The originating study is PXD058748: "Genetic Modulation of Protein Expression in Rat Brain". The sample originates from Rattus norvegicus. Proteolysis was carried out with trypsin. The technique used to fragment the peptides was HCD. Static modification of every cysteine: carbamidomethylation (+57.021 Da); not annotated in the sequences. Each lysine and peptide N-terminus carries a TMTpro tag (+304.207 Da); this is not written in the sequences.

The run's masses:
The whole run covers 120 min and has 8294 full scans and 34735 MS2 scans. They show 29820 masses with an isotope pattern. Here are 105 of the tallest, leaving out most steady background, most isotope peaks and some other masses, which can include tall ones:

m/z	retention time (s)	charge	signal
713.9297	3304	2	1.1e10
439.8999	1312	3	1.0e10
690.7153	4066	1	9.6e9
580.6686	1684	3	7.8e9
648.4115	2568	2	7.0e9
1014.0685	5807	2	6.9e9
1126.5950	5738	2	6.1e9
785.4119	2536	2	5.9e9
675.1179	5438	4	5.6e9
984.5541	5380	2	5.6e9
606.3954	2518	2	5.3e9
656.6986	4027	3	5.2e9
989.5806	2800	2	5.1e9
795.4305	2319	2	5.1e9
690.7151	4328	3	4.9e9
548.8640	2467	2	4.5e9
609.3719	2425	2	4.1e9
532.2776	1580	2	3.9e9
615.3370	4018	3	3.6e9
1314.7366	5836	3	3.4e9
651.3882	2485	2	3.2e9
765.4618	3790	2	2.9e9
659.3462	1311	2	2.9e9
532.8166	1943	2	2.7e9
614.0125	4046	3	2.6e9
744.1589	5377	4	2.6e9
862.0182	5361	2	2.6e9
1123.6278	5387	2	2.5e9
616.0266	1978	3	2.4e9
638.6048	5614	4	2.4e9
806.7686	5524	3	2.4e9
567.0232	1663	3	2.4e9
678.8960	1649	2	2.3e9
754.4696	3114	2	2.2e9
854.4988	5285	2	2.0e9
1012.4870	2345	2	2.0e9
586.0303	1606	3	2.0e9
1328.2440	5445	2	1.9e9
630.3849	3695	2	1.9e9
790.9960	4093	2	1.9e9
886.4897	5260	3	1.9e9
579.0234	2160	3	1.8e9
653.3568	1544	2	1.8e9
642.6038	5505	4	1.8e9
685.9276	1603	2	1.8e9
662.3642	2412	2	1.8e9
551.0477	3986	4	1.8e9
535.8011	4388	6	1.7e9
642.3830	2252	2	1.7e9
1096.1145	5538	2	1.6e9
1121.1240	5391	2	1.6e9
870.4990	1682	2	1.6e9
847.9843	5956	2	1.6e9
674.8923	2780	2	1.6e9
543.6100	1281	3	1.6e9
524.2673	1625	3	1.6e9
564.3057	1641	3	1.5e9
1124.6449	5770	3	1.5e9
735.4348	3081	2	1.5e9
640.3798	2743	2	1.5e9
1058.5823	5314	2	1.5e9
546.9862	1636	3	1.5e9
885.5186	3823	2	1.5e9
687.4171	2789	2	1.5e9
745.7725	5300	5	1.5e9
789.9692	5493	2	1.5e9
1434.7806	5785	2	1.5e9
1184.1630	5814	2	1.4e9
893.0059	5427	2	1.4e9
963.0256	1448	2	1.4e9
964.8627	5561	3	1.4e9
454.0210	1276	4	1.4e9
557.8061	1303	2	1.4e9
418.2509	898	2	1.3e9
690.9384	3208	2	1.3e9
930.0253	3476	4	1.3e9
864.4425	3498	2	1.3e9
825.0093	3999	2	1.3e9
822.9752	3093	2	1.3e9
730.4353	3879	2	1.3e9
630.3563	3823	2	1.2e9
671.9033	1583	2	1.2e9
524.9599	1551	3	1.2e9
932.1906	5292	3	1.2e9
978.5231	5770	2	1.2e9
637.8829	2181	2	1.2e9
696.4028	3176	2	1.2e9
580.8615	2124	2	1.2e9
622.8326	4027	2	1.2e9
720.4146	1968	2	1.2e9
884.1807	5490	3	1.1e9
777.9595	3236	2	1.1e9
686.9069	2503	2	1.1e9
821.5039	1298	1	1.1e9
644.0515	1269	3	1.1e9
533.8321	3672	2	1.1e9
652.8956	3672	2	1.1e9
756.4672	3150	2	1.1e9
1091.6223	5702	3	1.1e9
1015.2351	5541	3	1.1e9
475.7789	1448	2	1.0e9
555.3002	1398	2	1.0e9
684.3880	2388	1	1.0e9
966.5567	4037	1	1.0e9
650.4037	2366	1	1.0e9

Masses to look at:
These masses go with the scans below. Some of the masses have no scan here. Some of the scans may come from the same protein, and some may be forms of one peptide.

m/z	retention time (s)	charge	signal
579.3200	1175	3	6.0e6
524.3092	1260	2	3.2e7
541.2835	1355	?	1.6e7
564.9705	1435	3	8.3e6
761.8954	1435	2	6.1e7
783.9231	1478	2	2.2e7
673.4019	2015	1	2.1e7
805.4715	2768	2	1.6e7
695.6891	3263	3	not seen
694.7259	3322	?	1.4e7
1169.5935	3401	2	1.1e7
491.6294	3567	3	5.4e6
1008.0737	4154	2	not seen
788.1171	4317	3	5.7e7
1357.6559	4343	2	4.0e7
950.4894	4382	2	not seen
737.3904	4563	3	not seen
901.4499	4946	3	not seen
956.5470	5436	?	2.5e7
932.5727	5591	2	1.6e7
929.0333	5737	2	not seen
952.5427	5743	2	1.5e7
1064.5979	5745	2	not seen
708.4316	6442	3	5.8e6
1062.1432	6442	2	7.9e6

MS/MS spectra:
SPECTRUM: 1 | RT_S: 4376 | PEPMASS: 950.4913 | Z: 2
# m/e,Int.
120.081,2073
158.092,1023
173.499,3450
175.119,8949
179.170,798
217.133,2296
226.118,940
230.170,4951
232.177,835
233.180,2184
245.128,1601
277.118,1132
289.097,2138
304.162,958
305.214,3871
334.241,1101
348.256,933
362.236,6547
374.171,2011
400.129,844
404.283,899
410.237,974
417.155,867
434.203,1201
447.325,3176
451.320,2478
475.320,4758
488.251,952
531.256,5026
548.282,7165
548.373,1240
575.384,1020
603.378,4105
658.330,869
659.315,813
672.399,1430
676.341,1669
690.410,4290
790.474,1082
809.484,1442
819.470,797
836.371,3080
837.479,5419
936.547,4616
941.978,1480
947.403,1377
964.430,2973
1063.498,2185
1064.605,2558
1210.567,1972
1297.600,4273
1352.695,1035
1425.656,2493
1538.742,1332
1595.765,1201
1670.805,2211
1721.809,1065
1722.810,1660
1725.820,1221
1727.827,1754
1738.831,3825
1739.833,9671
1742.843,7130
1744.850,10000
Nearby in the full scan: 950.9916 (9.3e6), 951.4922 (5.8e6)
Sequence: GLQSFVQCQPFER (confidence 99%)
Marked peaks:
120.081  immonium F
158.092  y1-NH3
175.119  y1
217.133  int. PF-CO
226.118  int. QP
245.128  int. PF
277.118  int. FE
289.097  int. QC
304.162  y2
305.214  intact tag
334.241  a1
362.236  b1
374.171  int. PFE
417.155  int. QCQ
434.203  y3-NH3
447.325  a2
475.320  b2
531.256  y4-NH3
548.282  y4
575.384  a3
603.378  b3
658.330  y5-H2O
659.315  y5-NH3
672.399  b4-H2O
676.341  y5
690.410  b4
809.484  a5
819.470  b5-H2O
836.371  y6
837.479  b5
936.547  b6
941.978  precursor-NH3^2+
947.403  y7-NH3
964.430  y7
1063.498  y8
1064.605  b7
1210.567  y9
1297.600  y10
1352.695  b9
1425.656  y11
1538.742  y12

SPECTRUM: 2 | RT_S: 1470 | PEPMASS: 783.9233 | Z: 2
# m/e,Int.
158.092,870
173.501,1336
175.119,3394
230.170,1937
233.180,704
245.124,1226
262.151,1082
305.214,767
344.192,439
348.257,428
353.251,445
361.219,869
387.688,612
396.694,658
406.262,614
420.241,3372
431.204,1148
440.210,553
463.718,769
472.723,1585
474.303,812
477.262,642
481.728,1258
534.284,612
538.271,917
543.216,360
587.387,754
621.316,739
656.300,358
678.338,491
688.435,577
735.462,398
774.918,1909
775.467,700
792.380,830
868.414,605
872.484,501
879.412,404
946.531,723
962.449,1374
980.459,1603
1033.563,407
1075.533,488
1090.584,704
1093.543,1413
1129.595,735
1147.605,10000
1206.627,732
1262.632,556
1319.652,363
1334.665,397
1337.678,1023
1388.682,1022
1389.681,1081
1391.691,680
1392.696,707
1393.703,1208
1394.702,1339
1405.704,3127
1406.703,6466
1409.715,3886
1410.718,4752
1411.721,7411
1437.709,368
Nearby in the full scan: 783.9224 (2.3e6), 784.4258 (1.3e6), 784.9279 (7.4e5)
Sequence: DGGSGNSTIIVSR (confidence 99%)
Marked peaks:
158.092  y1-NH3
175.119  y1
245.124  y2-NH3
262.151  y2
305.214  intact tag
344.192  y3-NH3
361.219  y3
420.241  b1
474.303  y4
477.262  b2
534.284  b3
587.387  y5
621.316  b4
678.338  b5
688.435  y6
774.918  precursor-H2O^2+
775.467  y7
792.380  b6
872.484  y8-NH3
879.412  b7
946.531  y9
962.449  b8-H2O
980.459  b8
1033.563  y10
1075.533  b9-H2O
1090.584  y11
1093.543  b9
1129.595  y12-H2O
1147.605  y12
1206.627  b10

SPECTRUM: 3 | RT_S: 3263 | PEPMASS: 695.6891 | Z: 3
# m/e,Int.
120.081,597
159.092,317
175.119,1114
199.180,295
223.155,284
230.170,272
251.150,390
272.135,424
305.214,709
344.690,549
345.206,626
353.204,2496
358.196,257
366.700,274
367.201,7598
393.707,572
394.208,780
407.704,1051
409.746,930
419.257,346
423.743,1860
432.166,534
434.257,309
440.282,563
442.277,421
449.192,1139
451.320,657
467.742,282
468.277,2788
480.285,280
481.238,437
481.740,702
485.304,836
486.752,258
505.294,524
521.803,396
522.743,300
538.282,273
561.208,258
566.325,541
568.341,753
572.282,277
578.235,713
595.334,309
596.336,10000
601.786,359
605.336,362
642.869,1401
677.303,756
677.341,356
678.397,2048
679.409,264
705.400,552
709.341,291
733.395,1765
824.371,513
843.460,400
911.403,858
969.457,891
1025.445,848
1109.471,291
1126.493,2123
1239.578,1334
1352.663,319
Sequence: YQHLITNSFVECNR (confidence 99%)
Marked peaks:
120.081  immonium F
175.119  y1
223.155  int. HL-CO
251.150  int. HL
272.135  y2-NH3
305.214  intact tag
358.196  b3-H2O^2+
367.201  b3^2+
423.743  b4^2+
432.166  y3-NH3
440.282  a1
449.192  y3
468.277  b1
480.285  b5^2+
521.803  b6-H2O^2+
561.208  y4-NH3
568.341  a2
578.235  y4
596.336  b2
677.303  y5
705.400  a3
733.395  b3
824.371  y6
911.403  y7
1025.445  y8
1109.471  y9-NH3
1126.493  y9
1239.578  y10
1352.663  y11

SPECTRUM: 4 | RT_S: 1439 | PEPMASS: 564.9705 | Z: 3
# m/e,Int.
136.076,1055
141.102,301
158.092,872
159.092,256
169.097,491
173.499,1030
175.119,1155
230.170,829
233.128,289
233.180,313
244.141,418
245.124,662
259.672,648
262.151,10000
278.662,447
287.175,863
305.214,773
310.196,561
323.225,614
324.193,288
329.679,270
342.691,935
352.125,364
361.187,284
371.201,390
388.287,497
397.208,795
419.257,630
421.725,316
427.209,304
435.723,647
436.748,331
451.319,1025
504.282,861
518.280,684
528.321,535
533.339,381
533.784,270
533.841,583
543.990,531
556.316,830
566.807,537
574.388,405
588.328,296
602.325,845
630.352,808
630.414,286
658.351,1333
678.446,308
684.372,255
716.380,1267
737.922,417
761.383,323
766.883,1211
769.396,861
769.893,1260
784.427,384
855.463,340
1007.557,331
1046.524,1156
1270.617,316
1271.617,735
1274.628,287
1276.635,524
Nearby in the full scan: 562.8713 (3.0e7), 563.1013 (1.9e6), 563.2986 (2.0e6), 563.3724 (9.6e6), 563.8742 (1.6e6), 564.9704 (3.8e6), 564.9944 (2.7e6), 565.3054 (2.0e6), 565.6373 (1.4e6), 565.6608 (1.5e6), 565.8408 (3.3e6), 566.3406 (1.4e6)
Sequence: GREPGAYPALDSR (confidence 99%)
Marked peaks:
136.076  immonium Y
141.102  int. PA-CO
158.092  y1-NH3
169.097  int. PA
175.119  y1
244.141  y2-H2O
245.124  y2-NH3
259.672  b2^2+
262.151  y2
305.214  intact tag
324.193  b3^2+
329.679  y6^2+
397.208  int. PALD
436.748  b6^2+
518.280  b7^2+
566.807  b8^2+
602.325  b9^2+
630.352  b3-NH3
658.351  y6
716.380  b11^2+
784.427  b5-NH3
855.463  b6-NH3
1046.524  y10

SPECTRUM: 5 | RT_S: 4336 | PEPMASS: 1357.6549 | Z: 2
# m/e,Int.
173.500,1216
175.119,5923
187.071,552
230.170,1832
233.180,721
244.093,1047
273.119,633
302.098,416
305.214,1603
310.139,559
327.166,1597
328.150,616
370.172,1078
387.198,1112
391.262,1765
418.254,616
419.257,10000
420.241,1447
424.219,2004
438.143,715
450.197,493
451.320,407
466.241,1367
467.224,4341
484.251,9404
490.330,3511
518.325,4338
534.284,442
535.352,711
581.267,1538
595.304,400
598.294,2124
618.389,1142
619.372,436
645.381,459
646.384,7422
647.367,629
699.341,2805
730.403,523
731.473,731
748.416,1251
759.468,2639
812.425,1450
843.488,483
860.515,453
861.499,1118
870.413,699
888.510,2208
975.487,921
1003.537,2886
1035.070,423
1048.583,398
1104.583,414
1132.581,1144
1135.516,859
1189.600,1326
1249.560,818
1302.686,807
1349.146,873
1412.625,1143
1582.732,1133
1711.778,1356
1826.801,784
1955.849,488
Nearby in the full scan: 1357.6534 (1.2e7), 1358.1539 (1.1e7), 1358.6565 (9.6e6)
Sequence: NVQLEDEGIYNCYITNPPDR (confidence 99%)
Marked peaks:
175.119  y1
187.071  int. EG
273.119  y2-NH3
302.098  int. DEG
305.214  intact tag
310.139  int. PPD
370.172  y3-NH3
387.198  y3
391.262  a1
419.257  b1
438.143  int. YNC
466.241  y4-H2O
467.224  y4-NH3
484.251  y4
490.330  a2
518.325  b2
581.267  y5-NH3
598.294  y5
618.389  a3
646.384  b3
699.341  y6
731.473  a4
759.468  b4
812.425  y7
860.515  a5
888.510  b5
975.487  y8
1003.537  b6
1104.583  a7
1132.581  b7
1135.516  y9
1189.600  b8
1249.560  y10
1302.686  b9
1349.146  precursor-NH3^2+
1412.625  y11
1582.732  y13
1711.778  y14
1826.801  y15
1955.849  y16

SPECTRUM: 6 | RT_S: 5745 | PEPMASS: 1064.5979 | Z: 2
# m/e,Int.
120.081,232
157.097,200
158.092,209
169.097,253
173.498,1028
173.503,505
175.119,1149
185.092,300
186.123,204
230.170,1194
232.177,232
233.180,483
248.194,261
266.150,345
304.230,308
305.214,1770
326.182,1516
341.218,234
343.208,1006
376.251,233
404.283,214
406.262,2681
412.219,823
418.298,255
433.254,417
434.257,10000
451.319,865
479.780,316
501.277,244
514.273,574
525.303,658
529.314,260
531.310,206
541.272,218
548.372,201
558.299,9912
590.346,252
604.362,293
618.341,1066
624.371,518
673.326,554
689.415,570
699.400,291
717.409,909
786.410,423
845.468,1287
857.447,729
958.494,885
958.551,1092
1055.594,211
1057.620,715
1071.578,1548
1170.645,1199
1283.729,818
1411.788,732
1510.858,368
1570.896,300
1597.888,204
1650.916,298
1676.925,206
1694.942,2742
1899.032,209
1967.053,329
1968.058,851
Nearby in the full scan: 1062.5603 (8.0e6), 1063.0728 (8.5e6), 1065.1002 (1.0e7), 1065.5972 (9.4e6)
Sequence: EPSVQLVLTALDGGTPAR (confidence 99%)
Marked peaks:
157.097  int. PS-CO
158.092  y1-NH3
169.097  int. PA
175.119  y1
185.092  int. PS
305.214  intact tag
326.182  y3-NH3
341.218  int. VQL
343.208  y3
406.262  a1
412.219  int. PSVQ
434.257  b1
501.277  y5
525.303  int. PSVQL
531.310  b2
541.272  y6-NH3
558.299  y6
590.346  a3
618.341  b3
624.371  int. PSVQLV
673.326  y7
689.415  a4
699.400  b4-H2O
717.409  b4
786.410  y8
845.468  b5
857.447  y9
958.494  y10
958.551  b6
1055.594  precursor-H2O^2+
1057.620  b7
1071.578  y11
1170.645  y12
1283.729  y13
1411.788  y14
1510.858  y15
1570.896  b12
1597.888  y16
1676.925  y17-H2O
1694.942  y17

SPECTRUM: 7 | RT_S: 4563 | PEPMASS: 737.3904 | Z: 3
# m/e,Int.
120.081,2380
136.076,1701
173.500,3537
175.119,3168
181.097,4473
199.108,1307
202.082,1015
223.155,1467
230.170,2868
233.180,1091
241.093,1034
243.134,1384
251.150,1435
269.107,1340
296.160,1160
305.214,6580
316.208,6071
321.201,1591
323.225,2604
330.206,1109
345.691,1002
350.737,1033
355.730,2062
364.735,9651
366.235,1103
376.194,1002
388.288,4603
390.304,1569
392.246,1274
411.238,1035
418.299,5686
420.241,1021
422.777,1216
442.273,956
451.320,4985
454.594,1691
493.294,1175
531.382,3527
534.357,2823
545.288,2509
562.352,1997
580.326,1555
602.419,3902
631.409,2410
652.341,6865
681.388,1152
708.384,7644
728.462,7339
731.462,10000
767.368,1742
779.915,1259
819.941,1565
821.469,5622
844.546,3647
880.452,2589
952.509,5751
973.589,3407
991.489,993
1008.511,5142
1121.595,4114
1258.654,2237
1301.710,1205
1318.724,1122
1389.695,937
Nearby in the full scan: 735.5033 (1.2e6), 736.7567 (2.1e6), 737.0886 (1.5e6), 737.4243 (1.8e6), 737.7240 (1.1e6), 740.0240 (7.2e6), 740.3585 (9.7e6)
Sequence: STSQLMHLQLDYINSR (confidence 99%)
Marked peaks:
136.076  immonium Y
175.119  y1
305.214  intact tag
376.194  y3
392.246  b1
493.294  b2
545.288  b7^2+
580.326  b3
652.341  y5
708.384  b4
767.368  y6
779.915  b11^2+
821.469  b5
880.452  y7
952.509  b6
991.489  y8-NH3
1008.511  y8
1121.595  y9
1258.654  y10
1389.695  y11

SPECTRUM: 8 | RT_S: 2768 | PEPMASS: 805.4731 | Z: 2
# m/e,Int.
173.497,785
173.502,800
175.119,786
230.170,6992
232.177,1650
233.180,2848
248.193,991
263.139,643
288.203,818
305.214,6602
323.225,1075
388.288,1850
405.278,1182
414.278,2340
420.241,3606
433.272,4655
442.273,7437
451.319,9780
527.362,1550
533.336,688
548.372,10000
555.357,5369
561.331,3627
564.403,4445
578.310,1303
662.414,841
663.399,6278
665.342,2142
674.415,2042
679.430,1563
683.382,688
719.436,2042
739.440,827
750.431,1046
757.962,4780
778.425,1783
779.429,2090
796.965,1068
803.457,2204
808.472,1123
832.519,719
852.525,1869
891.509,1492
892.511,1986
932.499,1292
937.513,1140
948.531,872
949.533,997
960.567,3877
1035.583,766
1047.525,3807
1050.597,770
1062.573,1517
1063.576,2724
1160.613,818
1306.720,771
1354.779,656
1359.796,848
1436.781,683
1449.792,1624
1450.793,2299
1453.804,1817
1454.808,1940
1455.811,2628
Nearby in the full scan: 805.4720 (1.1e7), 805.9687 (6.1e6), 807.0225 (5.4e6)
Sequence: DGTSLLGNPK (confidence 99%)
Marked peaks:
305.214  intact tag
420.241  b1
451.319  y1
548.372  y2
578.310  b3
662.414  y3
665.342  b4
719.436  y4
750.431  a5
778.425  b5
796.965  precursor-NH3^2+
832.519  y5
891.509  b6
948.531  b7
949.533  b7 M+1
1062.573  b8

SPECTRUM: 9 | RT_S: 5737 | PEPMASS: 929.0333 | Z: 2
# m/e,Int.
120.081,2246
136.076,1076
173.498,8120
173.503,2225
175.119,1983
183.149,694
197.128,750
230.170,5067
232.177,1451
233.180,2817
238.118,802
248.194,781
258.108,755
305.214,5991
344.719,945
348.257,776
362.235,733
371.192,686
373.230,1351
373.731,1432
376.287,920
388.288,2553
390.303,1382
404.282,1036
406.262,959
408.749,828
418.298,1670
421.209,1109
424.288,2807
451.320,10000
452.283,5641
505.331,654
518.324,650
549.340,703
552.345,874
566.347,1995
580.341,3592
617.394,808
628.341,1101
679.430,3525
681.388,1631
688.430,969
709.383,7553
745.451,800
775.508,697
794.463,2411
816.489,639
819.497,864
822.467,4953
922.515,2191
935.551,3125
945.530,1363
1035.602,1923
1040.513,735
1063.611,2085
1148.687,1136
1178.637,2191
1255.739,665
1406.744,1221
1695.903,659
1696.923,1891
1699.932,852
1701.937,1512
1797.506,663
Sequence: FQELLQDLDK (confidence 99%)
Marked peaks:
120.081  immonium F
258.108  int. QE
305.214  intact tag
371.192  int. QEL
424.288  a1
451.320  y1
452.283  b1
552.345  a2
566.347  y2
580.341  b2
679.430  y3
681.388  a3
709.383  b3
794.463  y4
822.467  b4
922.515  y5
935.551  b5
1035.602  y6
1063.611  b6
1148.687  y7
1178.637  b7
1406.744  b9

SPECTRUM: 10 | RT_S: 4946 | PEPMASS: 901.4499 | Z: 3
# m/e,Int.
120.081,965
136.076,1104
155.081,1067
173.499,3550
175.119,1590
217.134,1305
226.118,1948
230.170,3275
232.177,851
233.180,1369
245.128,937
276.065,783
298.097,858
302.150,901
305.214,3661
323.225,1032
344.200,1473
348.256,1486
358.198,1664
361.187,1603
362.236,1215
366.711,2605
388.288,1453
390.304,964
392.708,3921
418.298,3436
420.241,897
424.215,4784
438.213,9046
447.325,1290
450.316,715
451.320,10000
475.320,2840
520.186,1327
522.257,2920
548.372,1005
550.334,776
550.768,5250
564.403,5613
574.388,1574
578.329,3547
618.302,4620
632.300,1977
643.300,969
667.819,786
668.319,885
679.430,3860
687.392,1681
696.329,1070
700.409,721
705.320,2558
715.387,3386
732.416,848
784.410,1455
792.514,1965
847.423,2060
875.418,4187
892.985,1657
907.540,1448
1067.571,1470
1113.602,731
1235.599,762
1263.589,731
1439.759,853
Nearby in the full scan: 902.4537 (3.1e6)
Sequence: LCHCPAGYAGPFCDLDLK (confidence 99%)
Marked peaks:
120.081  immonium F
136.076  immonium Y
155.081  int. GP
217.134  int. PF-CO
226.118  int. PAG
245.128  int. PF
276.065  int. CD
298.097  int. CH
302.150  int. GPF
305.214  intact tag
358.198  b3^2+
390.304  a1
418.298  b1
438.213  b4^2+
451.320  y1
520.186  int. PFCD
522.257  b6^2+
550.334  a2
550.768  b7^2+
564.403  y2
578.329  b2
632.300  b8^2+
667.819  b9^2+
668.319  b9^2+ M+1
679.430  y3
687.392  a3
696.329  b10^2+
715.387  b3
792.514  y4
847.423  a4
875.418  b4
907.540  y5
1067.571  y6
1235.599  a8
1263.589  b8
1439.759  y10

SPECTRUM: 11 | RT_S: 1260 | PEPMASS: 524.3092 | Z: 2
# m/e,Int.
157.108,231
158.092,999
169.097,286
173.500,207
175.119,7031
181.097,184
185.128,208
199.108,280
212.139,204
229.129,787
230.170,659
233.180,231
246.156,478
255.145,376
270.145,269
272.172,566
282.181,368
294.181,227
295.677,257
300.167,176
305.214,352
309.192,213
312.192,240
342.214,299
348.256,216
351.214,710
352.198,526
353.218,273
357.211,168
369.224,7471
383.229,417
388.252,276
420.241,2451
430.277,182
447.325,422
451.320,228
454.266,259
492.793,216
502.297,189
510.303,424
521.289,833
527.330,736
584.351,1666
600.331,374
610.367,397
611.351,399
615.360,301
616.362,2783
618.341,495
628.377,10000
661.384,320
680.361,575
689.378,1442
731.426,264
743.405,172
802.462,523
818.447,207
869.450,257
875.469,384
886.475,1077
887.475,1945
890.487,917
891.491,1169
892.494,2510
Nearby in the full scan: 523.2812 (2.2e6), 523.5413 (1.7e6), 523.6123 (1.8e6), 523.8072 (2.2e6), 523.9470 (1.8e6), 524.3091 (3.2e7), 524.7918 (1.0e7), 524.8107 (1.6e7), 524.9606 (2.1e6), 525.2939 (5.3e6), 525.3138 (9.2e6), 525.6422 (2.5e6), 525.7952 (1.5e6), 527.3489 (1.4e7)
Sequence: DTPALAR (confidence 99%)
Marked peaks:
157.108  y1-H2O
158.092  y1-NH3
169.097  int. PA
175.119  y1
181.097  int. TP-H2O
185.128  int. AL
199.108  int. TP
229.129  y2-NH3
246.156  y2
270.145  int. TPA
282.181  int. PAL
305.214  intact tag
342.214  y3-NH3
353.218  int. PALA
383.229  int. TPAL
420.241  b1
430.277  y4
510.303  y5-NH3
521.289  b2
527.330  y5
600.331  b3-H2O
610.367  y6-H2O
611.351  y6-NH3
618.341  b3
628.377  y6
661.384  a4
689.378  b4
802.462  b5

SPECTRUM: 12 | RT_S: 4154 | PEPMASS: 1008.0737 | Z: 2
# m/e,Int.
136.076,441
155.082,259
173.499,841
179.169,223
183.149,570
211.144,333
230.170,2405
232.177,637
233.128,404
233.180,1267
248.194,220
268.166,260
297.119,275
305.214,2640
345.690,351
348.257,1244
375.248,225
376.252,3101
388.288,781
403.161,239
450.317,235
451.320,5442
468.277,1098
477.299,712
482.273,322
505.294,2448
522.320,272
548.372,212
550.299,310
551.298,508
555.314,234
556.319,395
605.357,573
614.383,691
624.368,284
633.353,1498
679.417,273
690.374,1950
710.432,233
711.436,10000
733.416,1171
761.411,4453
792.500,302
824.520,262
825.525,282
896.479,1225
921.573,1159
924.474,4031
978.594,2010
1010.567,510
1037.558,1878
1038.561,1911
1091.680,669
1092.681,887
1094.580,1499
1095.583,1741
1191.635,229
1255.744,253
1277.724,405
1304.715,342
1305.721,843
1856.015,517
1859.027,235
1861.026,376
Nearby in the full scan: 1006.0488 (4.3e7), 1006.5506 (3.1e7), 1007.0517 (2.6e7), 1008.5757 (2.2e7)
Sequence: AEQGAYLGPLPYK (confidence 99%)
Marked peaks:
136.076  immonium Y
155.082  int. GP
183.149  int. PL-CO
211.144  int. PL
268.166  int. LGP
305.214  intact tag
348.257  a1
376.252  b1
451.320  y1
477.299  a2
505.294  b2
605.357  a3
614.383  y2
633.353  b3
690.374  b4
711.436  y3
733.416  a5
761.411  b5
824.520  y4
896.479  a6
921.573  y5
924.474  b6
978.594  y6
1037.558  b7
1038.561  b7 M+1
1091.680  y7
1092.681  y7 M+1
1094.580  b8
1095.583  b8 M+1
1191.635  b9
1304.715  b10

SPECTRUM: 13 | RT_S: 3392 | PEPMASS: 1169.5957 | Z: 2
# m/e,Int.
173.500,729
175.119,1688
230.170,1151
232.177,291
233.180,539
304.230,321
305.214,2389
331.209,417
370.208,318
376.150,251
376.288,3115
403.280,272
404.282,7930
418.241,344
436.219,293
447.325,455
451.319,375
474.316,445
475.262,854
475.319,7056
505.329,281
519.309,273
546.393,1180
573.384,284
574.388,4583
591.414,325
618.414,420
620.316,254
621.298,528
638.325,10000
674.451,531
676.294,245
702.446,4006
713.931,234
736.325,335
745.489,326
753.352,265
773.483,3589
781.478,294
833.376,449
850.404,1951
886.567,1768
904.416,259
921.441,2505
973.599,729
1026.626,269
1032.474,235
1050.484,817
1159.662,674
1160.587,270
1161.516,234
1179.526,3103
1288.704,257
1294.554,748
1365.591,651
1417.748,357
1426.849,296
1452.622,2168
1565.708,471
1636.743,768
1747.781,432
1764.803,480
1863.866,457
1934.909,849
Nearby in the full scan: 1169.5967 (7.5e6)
Sequence: VAVQAISADEEAPDYGSGVR (confidence 99%)
Marked peaks:
175.119  y1
305.214  intact tag
331.209  y3
370.208  int. AVQA
376.150  int. PDY
376.288  a1
404.282  b1
418.241  y4
447.325  a2
475.262  y5
475.319  b2
546.393  a3
574.388  b3
620.316  y6-H2O
621.298  y6-NH3
638.325  y6
674.451  a4
702.446  b4
736.325  y7-NH3
745.489  a5
753.352  y7
773.483  b5
833.376  y8-NH3
850.404  y8
886.567  b6
904.416  y9-NH3
921.441  y9
973.599  b7
1026.626  b8-H2O
1032.474  y10-H2O
1050.484  y10
1159.662  b9
1160.587  precursor-H2O^2+
1161.516  y11-H2O
1179.526  y11
1288.704  b10
1294.554  y12
1365.591  y13
1417.748  b11
1452.622  y14
1565.708  y15
1636.743  y16
1747.781  y17-NH3
1764.803  y17
1863.866  y18
1934.909  y19

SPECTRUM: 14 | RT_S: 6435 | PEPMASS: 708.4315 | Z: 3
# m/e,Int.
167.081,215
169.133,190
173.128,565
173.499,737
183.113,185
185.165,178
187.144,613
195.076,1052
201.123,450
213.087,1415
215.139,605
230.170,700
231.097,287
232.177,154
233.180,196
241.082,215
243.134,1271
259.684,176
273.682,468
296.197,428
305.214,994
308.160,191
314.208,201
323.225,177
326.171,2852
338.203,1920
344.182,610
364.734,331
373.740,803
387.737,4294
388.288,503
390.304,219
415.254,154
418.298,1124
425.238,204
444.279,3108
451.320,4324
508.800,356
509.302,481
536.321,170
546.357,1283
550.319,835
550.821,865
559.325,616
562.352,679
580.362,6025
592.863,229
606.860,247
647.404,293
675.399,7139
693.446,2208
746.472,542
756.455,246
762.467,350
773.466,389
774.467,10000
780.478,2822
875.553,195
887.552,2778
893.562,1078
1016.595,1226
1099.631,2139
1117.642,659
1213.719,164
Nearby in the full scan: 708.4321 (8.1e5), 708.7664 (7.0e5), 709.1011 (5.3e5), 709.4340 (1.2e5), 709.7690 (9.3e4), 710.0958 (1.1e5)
Sequence: LQEVIETLLSLEK (confidence 99%)
Marked peaks:
173.128  int. LS-CO
183.113  int. LS-H2O
187.144  int. TL-CO
201.123  int. LS
213.087  int. ET-H2O
215.139  int. TL
231.097  int. ET
243.134  int. IE
296.197  int. LLS-H2O
305.214  intact tag
314.208  int. LLS
326.171  int. IET-H2O
344.182  int. IET
390.304  a1
415.254  int. TLLS
418.298  b1
451.320  y1
546.357  b2
562.352  y2-H2O
580.362  y2
647.404  a3
675.399  b3
693.446  y3
746.472  a4
756.455  b4-H2O
762.467  y4-H2O
774.467  b4
780.478  y4
875.553  y5-H2O
887.552  b5
893.562  y5
1016.595  b6
1099.631  b7-H2O
1117.642  b7

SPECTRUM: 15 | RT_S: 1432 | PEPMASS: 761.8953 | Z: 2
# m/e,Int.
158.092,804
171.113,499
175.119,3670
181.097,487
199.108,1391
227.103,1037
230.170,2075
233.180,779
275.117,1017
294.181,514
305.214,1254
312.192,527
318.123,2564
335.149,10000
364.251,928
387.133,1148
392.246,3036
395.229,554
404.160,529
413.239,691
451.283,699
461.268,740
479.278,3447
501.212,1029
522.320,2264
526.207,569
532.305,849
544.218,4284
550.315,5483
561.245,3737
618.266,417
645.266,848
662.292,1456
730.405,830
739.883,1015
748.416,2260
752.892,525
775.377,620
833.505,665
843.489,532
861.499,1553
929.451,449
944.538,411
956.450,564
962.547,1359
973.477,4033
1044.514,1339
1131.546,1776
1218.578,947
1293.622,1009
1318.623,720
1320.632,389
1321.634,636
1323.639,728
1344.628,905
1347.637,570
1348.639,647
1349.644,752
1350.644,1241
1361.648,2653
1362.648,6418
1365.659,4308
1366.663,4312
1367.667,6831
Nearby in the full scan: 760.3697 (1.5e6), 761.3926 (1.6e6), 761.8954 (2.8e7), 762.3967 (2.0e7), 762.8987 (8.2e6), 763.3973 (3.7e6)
Sequence: SSAPTITPECR (confidence 99%)
Marked peaks:
158.092  y1-NH3
171.113  int. PT-CO
175.119  y1
181.097  int. PT-H2O
199.108  int. PT
227.103  int. PE
294.181  int. PTI-H2O
305.214  intact tag
312.192  int. PTI
318.123  y2-NH3
335.149  y2
364.251  a1
387.133  int. PEC
392.246  b1
413.239  int. PTIT
451.283  a2
461.268  b2-H2O
479.278  b2
522.320  a3
532.305  b3-H2O
544.218  y4-NH3
550.315  b3
561.245  y4
645.266  y5-NH3
662.292  y5
730.405  b5-H2O
748.416  b5
752.892  precursor-H2O^2+
775.377  y6
833.505  a6
843.489  b6-H2O
861.499  b6
944.538  b7-H2O
956.450  y8-NH3
962.547  b7
973.477  y8
1044.514  y9
1131.546  y10

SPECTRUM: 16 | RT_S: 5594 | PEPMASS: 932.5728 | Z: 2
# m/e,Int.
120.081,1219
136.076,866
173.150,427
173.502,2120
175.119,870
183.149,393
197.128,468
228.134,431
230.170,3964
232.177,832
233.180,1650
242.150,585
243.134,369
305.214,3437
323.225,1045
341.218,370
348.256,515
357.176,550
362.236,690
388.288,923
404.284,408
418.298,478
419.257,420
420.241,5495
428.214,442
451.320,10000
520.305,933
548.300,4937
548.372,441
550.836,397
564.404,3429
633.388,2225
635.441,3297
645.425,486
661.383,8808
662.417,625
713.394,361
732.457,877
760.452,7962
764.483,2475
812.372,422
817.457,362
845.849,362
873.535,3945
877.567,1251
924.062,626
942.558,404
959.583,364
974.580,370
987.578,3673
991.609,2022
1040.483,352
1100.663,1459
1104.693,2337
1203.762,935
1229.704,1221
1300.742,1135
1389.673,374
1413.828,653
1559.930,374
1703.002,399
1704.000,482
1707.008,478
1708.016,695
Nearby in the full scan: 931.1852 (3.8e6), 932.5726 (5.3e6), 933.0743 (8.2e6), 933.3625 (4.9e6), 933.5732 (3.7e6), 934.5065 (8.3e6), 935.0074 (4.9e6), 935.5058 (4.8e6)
Sequence: DQLVLNIEALK (confidence 99%)
Marked peaks:
228.134  int. LN
242.150  int. QL
243.134  int. IE
305.214  intact tag
341.218  int. QLV
357.176  int. NIE
420.241  b1
428.214  int. NIEA
451.320  y1
520.305  a2
548.300  b2
564.404  y2
633.388  a3
635.441  y3
661.383  b3
732.457  a4
760.452  b4
764.483  y4
873.535  b5
877.567  y5
924.062  precursor-NH3^2+
959.583  a6
974.580  y6-NH3
987.578  b6
991.609  y6
1100.663  b7
1104.693  y7
1203.762  y8
1229.704  b8
1300.742  b9
1413.828  b10

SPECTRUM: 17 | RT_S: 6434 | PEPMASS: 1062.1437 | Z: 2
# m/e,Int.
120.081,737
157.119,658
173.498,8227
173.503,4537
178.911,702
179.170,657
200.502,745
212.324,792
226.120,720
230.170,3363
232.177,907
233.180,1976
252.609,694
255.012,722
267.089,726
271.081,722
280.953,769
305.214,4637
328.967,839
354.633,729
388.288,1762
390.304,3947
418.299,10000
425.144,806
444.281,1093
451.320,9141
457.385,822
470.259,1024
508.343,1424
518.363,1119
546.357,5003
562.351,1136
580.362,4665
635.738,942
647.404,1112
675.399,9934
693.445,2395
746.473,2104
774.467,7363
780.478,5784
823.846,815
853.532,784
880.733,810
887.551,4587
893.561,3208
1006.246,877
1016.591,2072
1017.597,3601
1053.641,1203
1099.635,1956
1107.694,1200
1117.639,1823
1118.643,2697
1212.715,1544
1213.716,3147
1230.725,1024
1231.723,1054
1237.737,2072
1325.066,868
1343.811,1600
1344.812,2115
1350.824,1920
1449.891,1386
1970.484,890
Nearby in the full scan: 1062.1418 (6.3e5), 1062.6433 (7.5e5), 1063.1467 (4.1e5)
Same neutral mass as scan 14, at another charge and at about the same time. The peaks in common include scan 14's b5, b6, b7, y1, y2, y3, y4 and y5.
Sequence: LQEVIETLLSLEK (confidence 99%)
Marked peaks:
305.214  intact tag
390.304  a1
418.299  b1
451.320  y1
470.259  int. QEVI
518.363  a2
546.357  b2
562.351  y2-H2O
580.362  y2
647.404  a3
675.399  b3
693.445  y3
746.473  a4
774.467  b4
780.478  y4
887.551  b5
893.561  y5
1016.591  b6
1099.635  b7-H2O
1107.694  y7
1117.639  b7
1212.715  b8-H2O
1230.725  b8
1231.723  b8 M+1
1343.811  b9
1344.812  b9 M+1

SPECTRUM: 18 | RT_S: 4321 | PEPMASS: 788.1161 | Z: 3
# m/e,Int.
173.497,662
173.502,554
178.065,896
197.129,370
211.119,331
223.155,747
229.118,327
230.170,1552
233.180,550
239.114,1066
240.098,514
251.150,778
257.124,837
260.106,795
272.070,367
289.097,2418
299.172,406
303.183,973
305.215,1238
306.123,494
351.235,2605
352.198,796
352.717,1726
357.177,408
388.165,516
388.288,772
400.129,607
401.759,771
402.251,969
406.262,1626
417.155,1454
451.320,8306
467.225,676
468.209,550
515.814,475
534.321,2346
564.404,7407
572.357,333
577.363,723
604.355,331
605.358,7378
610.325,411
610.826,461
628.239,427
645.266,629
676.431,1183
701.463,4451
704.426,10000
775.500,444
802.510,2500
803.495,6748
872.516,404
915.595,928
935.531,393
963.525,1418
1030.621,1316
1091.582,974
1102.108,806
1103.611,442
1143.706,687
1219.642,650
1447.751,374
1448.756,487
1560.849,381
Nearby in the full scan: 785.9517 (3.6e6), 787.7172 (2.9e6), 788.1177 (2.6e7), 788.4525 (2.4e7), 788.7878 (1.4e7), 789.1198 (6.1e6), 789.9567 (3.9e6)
Sequence: TQAVVCQQLDLTHLK (confidence 99%)
Marked peaks:
211.119  int. TH-CO
223.155  int. HL-CO
229.118  int. LD
239.114  int. TH
251.150  int. HL
257.124  int. QQ
260.106  int. VC
289.097  int. CQ
299.172  int. QAV
305.215  intact tag
351.235  y3^2+
352.198  int. LTH
357.177  int. QLD
388.165  int. VCQ
401.759  y4^2+
406.262  b1
417.155  int. CQQ
451.320  y1
467.225  int. DLTH
515.814  y6^2+
534.321  b2
564.404  y2
572.357  y7^2+
577.363  a3
605.358  b3
676.431  a4
701.463  y3
704.426  b4
775.500  a5
802.510  y4
803.495  b5
915.595  y5
935.531  a6
963.525  b6
1030.621  y6
1091.582  b7
1143.706  y7
1219.642  b8
1447.751  b10
1448.756  b10 M+1
1560.849  b11

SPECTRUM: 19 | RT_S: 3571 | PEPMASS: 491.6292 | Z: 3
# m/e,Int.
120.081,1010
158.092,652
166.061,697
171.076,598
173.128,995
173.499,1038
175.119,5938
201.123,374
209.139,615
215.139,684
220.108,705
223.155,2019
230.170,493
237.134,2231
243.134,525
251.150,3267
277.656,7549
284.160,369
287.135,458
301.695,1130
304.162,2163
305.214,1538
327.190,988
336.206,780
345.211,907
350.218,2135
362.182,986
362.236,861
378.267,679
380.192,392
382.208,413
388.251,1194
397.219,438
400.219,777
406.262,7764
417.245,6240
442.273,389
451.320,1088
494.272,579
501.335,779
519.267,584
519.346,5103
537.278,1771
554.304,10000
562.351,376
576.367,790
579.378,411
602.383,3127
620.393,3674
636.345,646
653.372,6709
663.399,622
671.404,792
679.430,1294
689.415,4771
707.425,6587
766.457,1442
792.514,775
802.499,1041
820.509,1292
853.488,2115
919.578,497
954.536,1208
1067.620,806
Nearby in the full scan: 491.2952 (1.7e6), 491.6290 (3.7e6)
Sequence: TLTSIVHLER (confidence 99%)
Marked peaks:
158.092  y1-NH3
173.128  int. SI-CO
175.119  y1
201.123  int. SI
209.139  int. VH-CO
215.139  int. LT
223.155  int. HL-CO
237.134  int. VH
243.134  int. LE
251.150  int. HL
277.656  y4^2+
287.135  y2-NH3
304.162  y2
305.214  intact tag
327.190  y5^2+
350.218  int. IVH
362.182  int. HLE-H2O
378.267  a1
380.192  int. HLE
400.219  y3-NH3
406.262  b1
417.245  y3
501.335  b2-H2O
519.346  b2
537.278  y4-NH3
554.304  y4
602.383  b3-H2O
620.393  b3
636.345  y5-NH3
653.372  y5
679.430  a4
689.415  b4-H2O
707.425  b4
766.457  y6
792.514  a5
802.499  b5-H2O
820.509  b5
853.488  y7
919.578  b6
954.536  y8
1067.620  y9

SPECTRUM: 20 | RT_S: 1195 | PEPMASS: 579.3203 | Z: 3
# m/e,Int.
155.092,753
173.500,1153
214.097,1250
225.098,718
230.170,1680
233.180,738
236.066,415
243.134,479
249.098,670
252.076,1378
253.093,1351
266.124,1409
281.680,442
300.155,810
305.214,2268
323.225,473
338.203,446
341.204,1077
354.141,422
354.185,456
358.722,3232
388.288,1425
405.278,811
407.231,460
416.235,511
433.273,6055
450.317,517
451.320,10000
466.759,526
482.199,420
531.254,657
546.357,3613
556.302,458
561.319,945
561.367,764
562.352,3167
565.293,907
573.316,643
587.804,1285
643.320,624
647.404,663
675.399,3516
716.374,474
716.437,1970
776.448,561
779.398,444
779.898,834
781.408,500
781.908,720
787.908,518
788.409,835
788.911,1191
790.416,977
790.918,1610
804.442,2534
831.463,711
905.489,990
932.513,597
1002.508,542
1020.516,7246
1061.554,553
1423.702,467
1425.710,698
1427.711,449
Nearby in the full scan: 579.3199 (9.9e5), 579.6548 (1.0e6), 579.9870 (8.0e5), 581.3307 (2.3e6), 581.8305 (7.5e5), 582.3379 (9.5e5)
Sequence: QLEETQHDK (confidence 99%)
Marked peaks:
305.214  intact tag
405.278  a1
407.231  y4-H2O^2+
416.235  y4^2+
433.273  b1
451.320  y1
466.759  y5^2+
482.199  int. TQHD
546.357  b2
573.316  precursor-H2O^3+
643.320  b8^2+
647.404  a3
675.399  b3
776.448  a4
804.442  b4
831.463  y4
905.489  b5
932.513  y5
1061.554  y6

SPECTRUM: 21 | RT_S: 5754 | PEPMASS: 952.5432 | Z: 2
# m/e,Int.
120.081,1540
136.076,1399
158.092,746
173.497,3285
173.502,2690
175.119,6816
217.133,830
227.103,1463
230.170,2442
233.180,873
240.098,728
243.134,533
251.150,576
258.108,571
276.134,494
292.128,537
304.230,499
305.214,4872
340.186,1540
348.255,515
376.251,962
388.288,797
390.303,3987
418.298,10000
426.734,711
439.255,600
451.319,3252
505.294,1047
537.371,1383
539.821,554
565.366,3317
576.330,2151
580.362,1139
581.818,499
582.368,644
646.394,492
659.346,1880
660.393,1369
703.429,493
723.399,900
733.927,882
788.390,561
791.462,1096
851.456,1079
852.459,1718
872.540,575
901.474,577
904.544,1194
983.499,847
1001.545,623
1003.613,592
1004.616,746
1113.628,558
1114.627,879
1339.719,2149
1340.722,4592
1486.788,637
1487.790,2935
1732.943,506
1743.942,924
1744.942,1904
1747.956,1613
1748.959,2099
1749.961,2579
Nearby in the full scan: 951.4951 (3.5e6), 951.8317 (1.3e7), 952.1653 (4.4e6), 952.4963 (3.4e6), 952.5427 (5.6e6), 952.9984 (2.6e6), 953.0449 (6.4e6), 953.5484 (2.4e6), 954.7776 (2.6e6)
Sequence: LFPELVLEQQLDR (confidence 99%)
Marked peaks:
120.081  immonium F
158.092  y1-NH3
175.119  y1
305.214  intact tag
340.186  int. PEL
390.303  a1
418.298  b1
439.255  int. PELV
537.371  a2
565.366  b2
659.346  y5
788.390  y6
791.462  b4
901.474  y7
904.544  b5
1003.613  b6
1004.616  b6 M+1
1113.628  y9
1339.719  y11
1486.788  y12

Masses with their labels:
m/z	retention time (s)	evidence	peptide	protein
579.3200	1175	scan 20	QLEETQHDK	Ppfia1
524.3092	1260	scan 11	DTPALAR	Huwe1
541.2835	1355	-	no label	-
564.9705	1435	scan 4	GREPGAYPALDSR	Chgb
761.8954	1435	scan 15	SSAPTITPECR	Chgb
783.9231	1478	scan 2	DGGSGNSTIIVSR	Huwe1
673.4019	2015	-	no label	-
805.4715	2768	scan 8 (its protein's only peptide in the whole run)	DGTSLLGNPK	Jam2 (rests on one peptide)
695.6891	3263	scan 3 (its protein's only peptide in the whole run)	YQHLITNSFVECNR	Arih1 (rests on one peptide)
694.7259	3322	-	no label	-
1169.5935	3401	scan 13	VAVQAISADEEAPDYGSGVR	Kif1a
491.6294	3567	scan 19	TLTSIVHLER	Huwe1
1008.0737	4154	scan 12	AEQGAYLGPLPYK	A1m
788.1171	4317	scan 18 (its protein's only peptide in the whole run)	TQAVVCQQLDLTHLK	Abce1 (rests on one peptide)
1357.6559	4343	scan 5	NVQLEDEGIYNCYITNPPDR	Scn2b
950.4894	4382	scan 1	GLQSFVQCQPFER	Huwe1
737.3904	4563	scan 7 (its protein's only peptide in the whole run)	STSQLMHLQLDYINSR	Fam120b (rests on one peptide)
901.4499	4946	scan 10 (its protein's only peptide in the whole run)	LCHCPAGYAGPFCDLDLK	F12 (rests on one peptide)
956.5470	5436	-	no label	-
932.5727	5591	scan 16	DQLVLNIEALK	Ppfia1
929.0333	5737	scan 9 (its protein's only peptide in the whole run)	FQELLQDLDK	Gadd45gip1 (rests on one peptide)
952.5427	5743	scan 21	LFPELVLEQQLDR	Pcdhgc5
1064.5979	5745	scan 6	EPSVQLVLTALDGGTPAR	a variant or close relative of Pcdhgc5
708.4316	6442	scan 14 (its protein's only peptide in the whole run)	LQEVIETLLSLEK	Psmd12 (rests on one peptide)
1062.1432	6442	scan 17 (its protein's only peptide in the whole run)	LQEVIETLLSLEK	Psmd12 (rests on one peptide)

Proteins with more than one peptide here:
- Scans 1, 2, 11 and 19: 4 peptides of E3 ubiquitin-protein ligase HUWE1 (Huwe1, P51593). These scans cover residues 330-339, 693-705, 2204-2210 and 2436-2448 of its 4454 residues.
- Scans 4 and 15: 2 peptides of Secretogranin-1 (Chgb, O35314). These scans cover residues 48-58 and 418-430 of its 675 residues.
- Scans 6 and 21: 2 peptides of Protocadherin gamma-C5 (Pcdhgc5, C6JUM5) or of its close relatives.
- Scans 16 and 20: 2 peptides of PTPRF interacting protein alpha 1 (Ppfia1, A0A0G2K3L9). These scans cover residues 513-532 of its 1266 residues.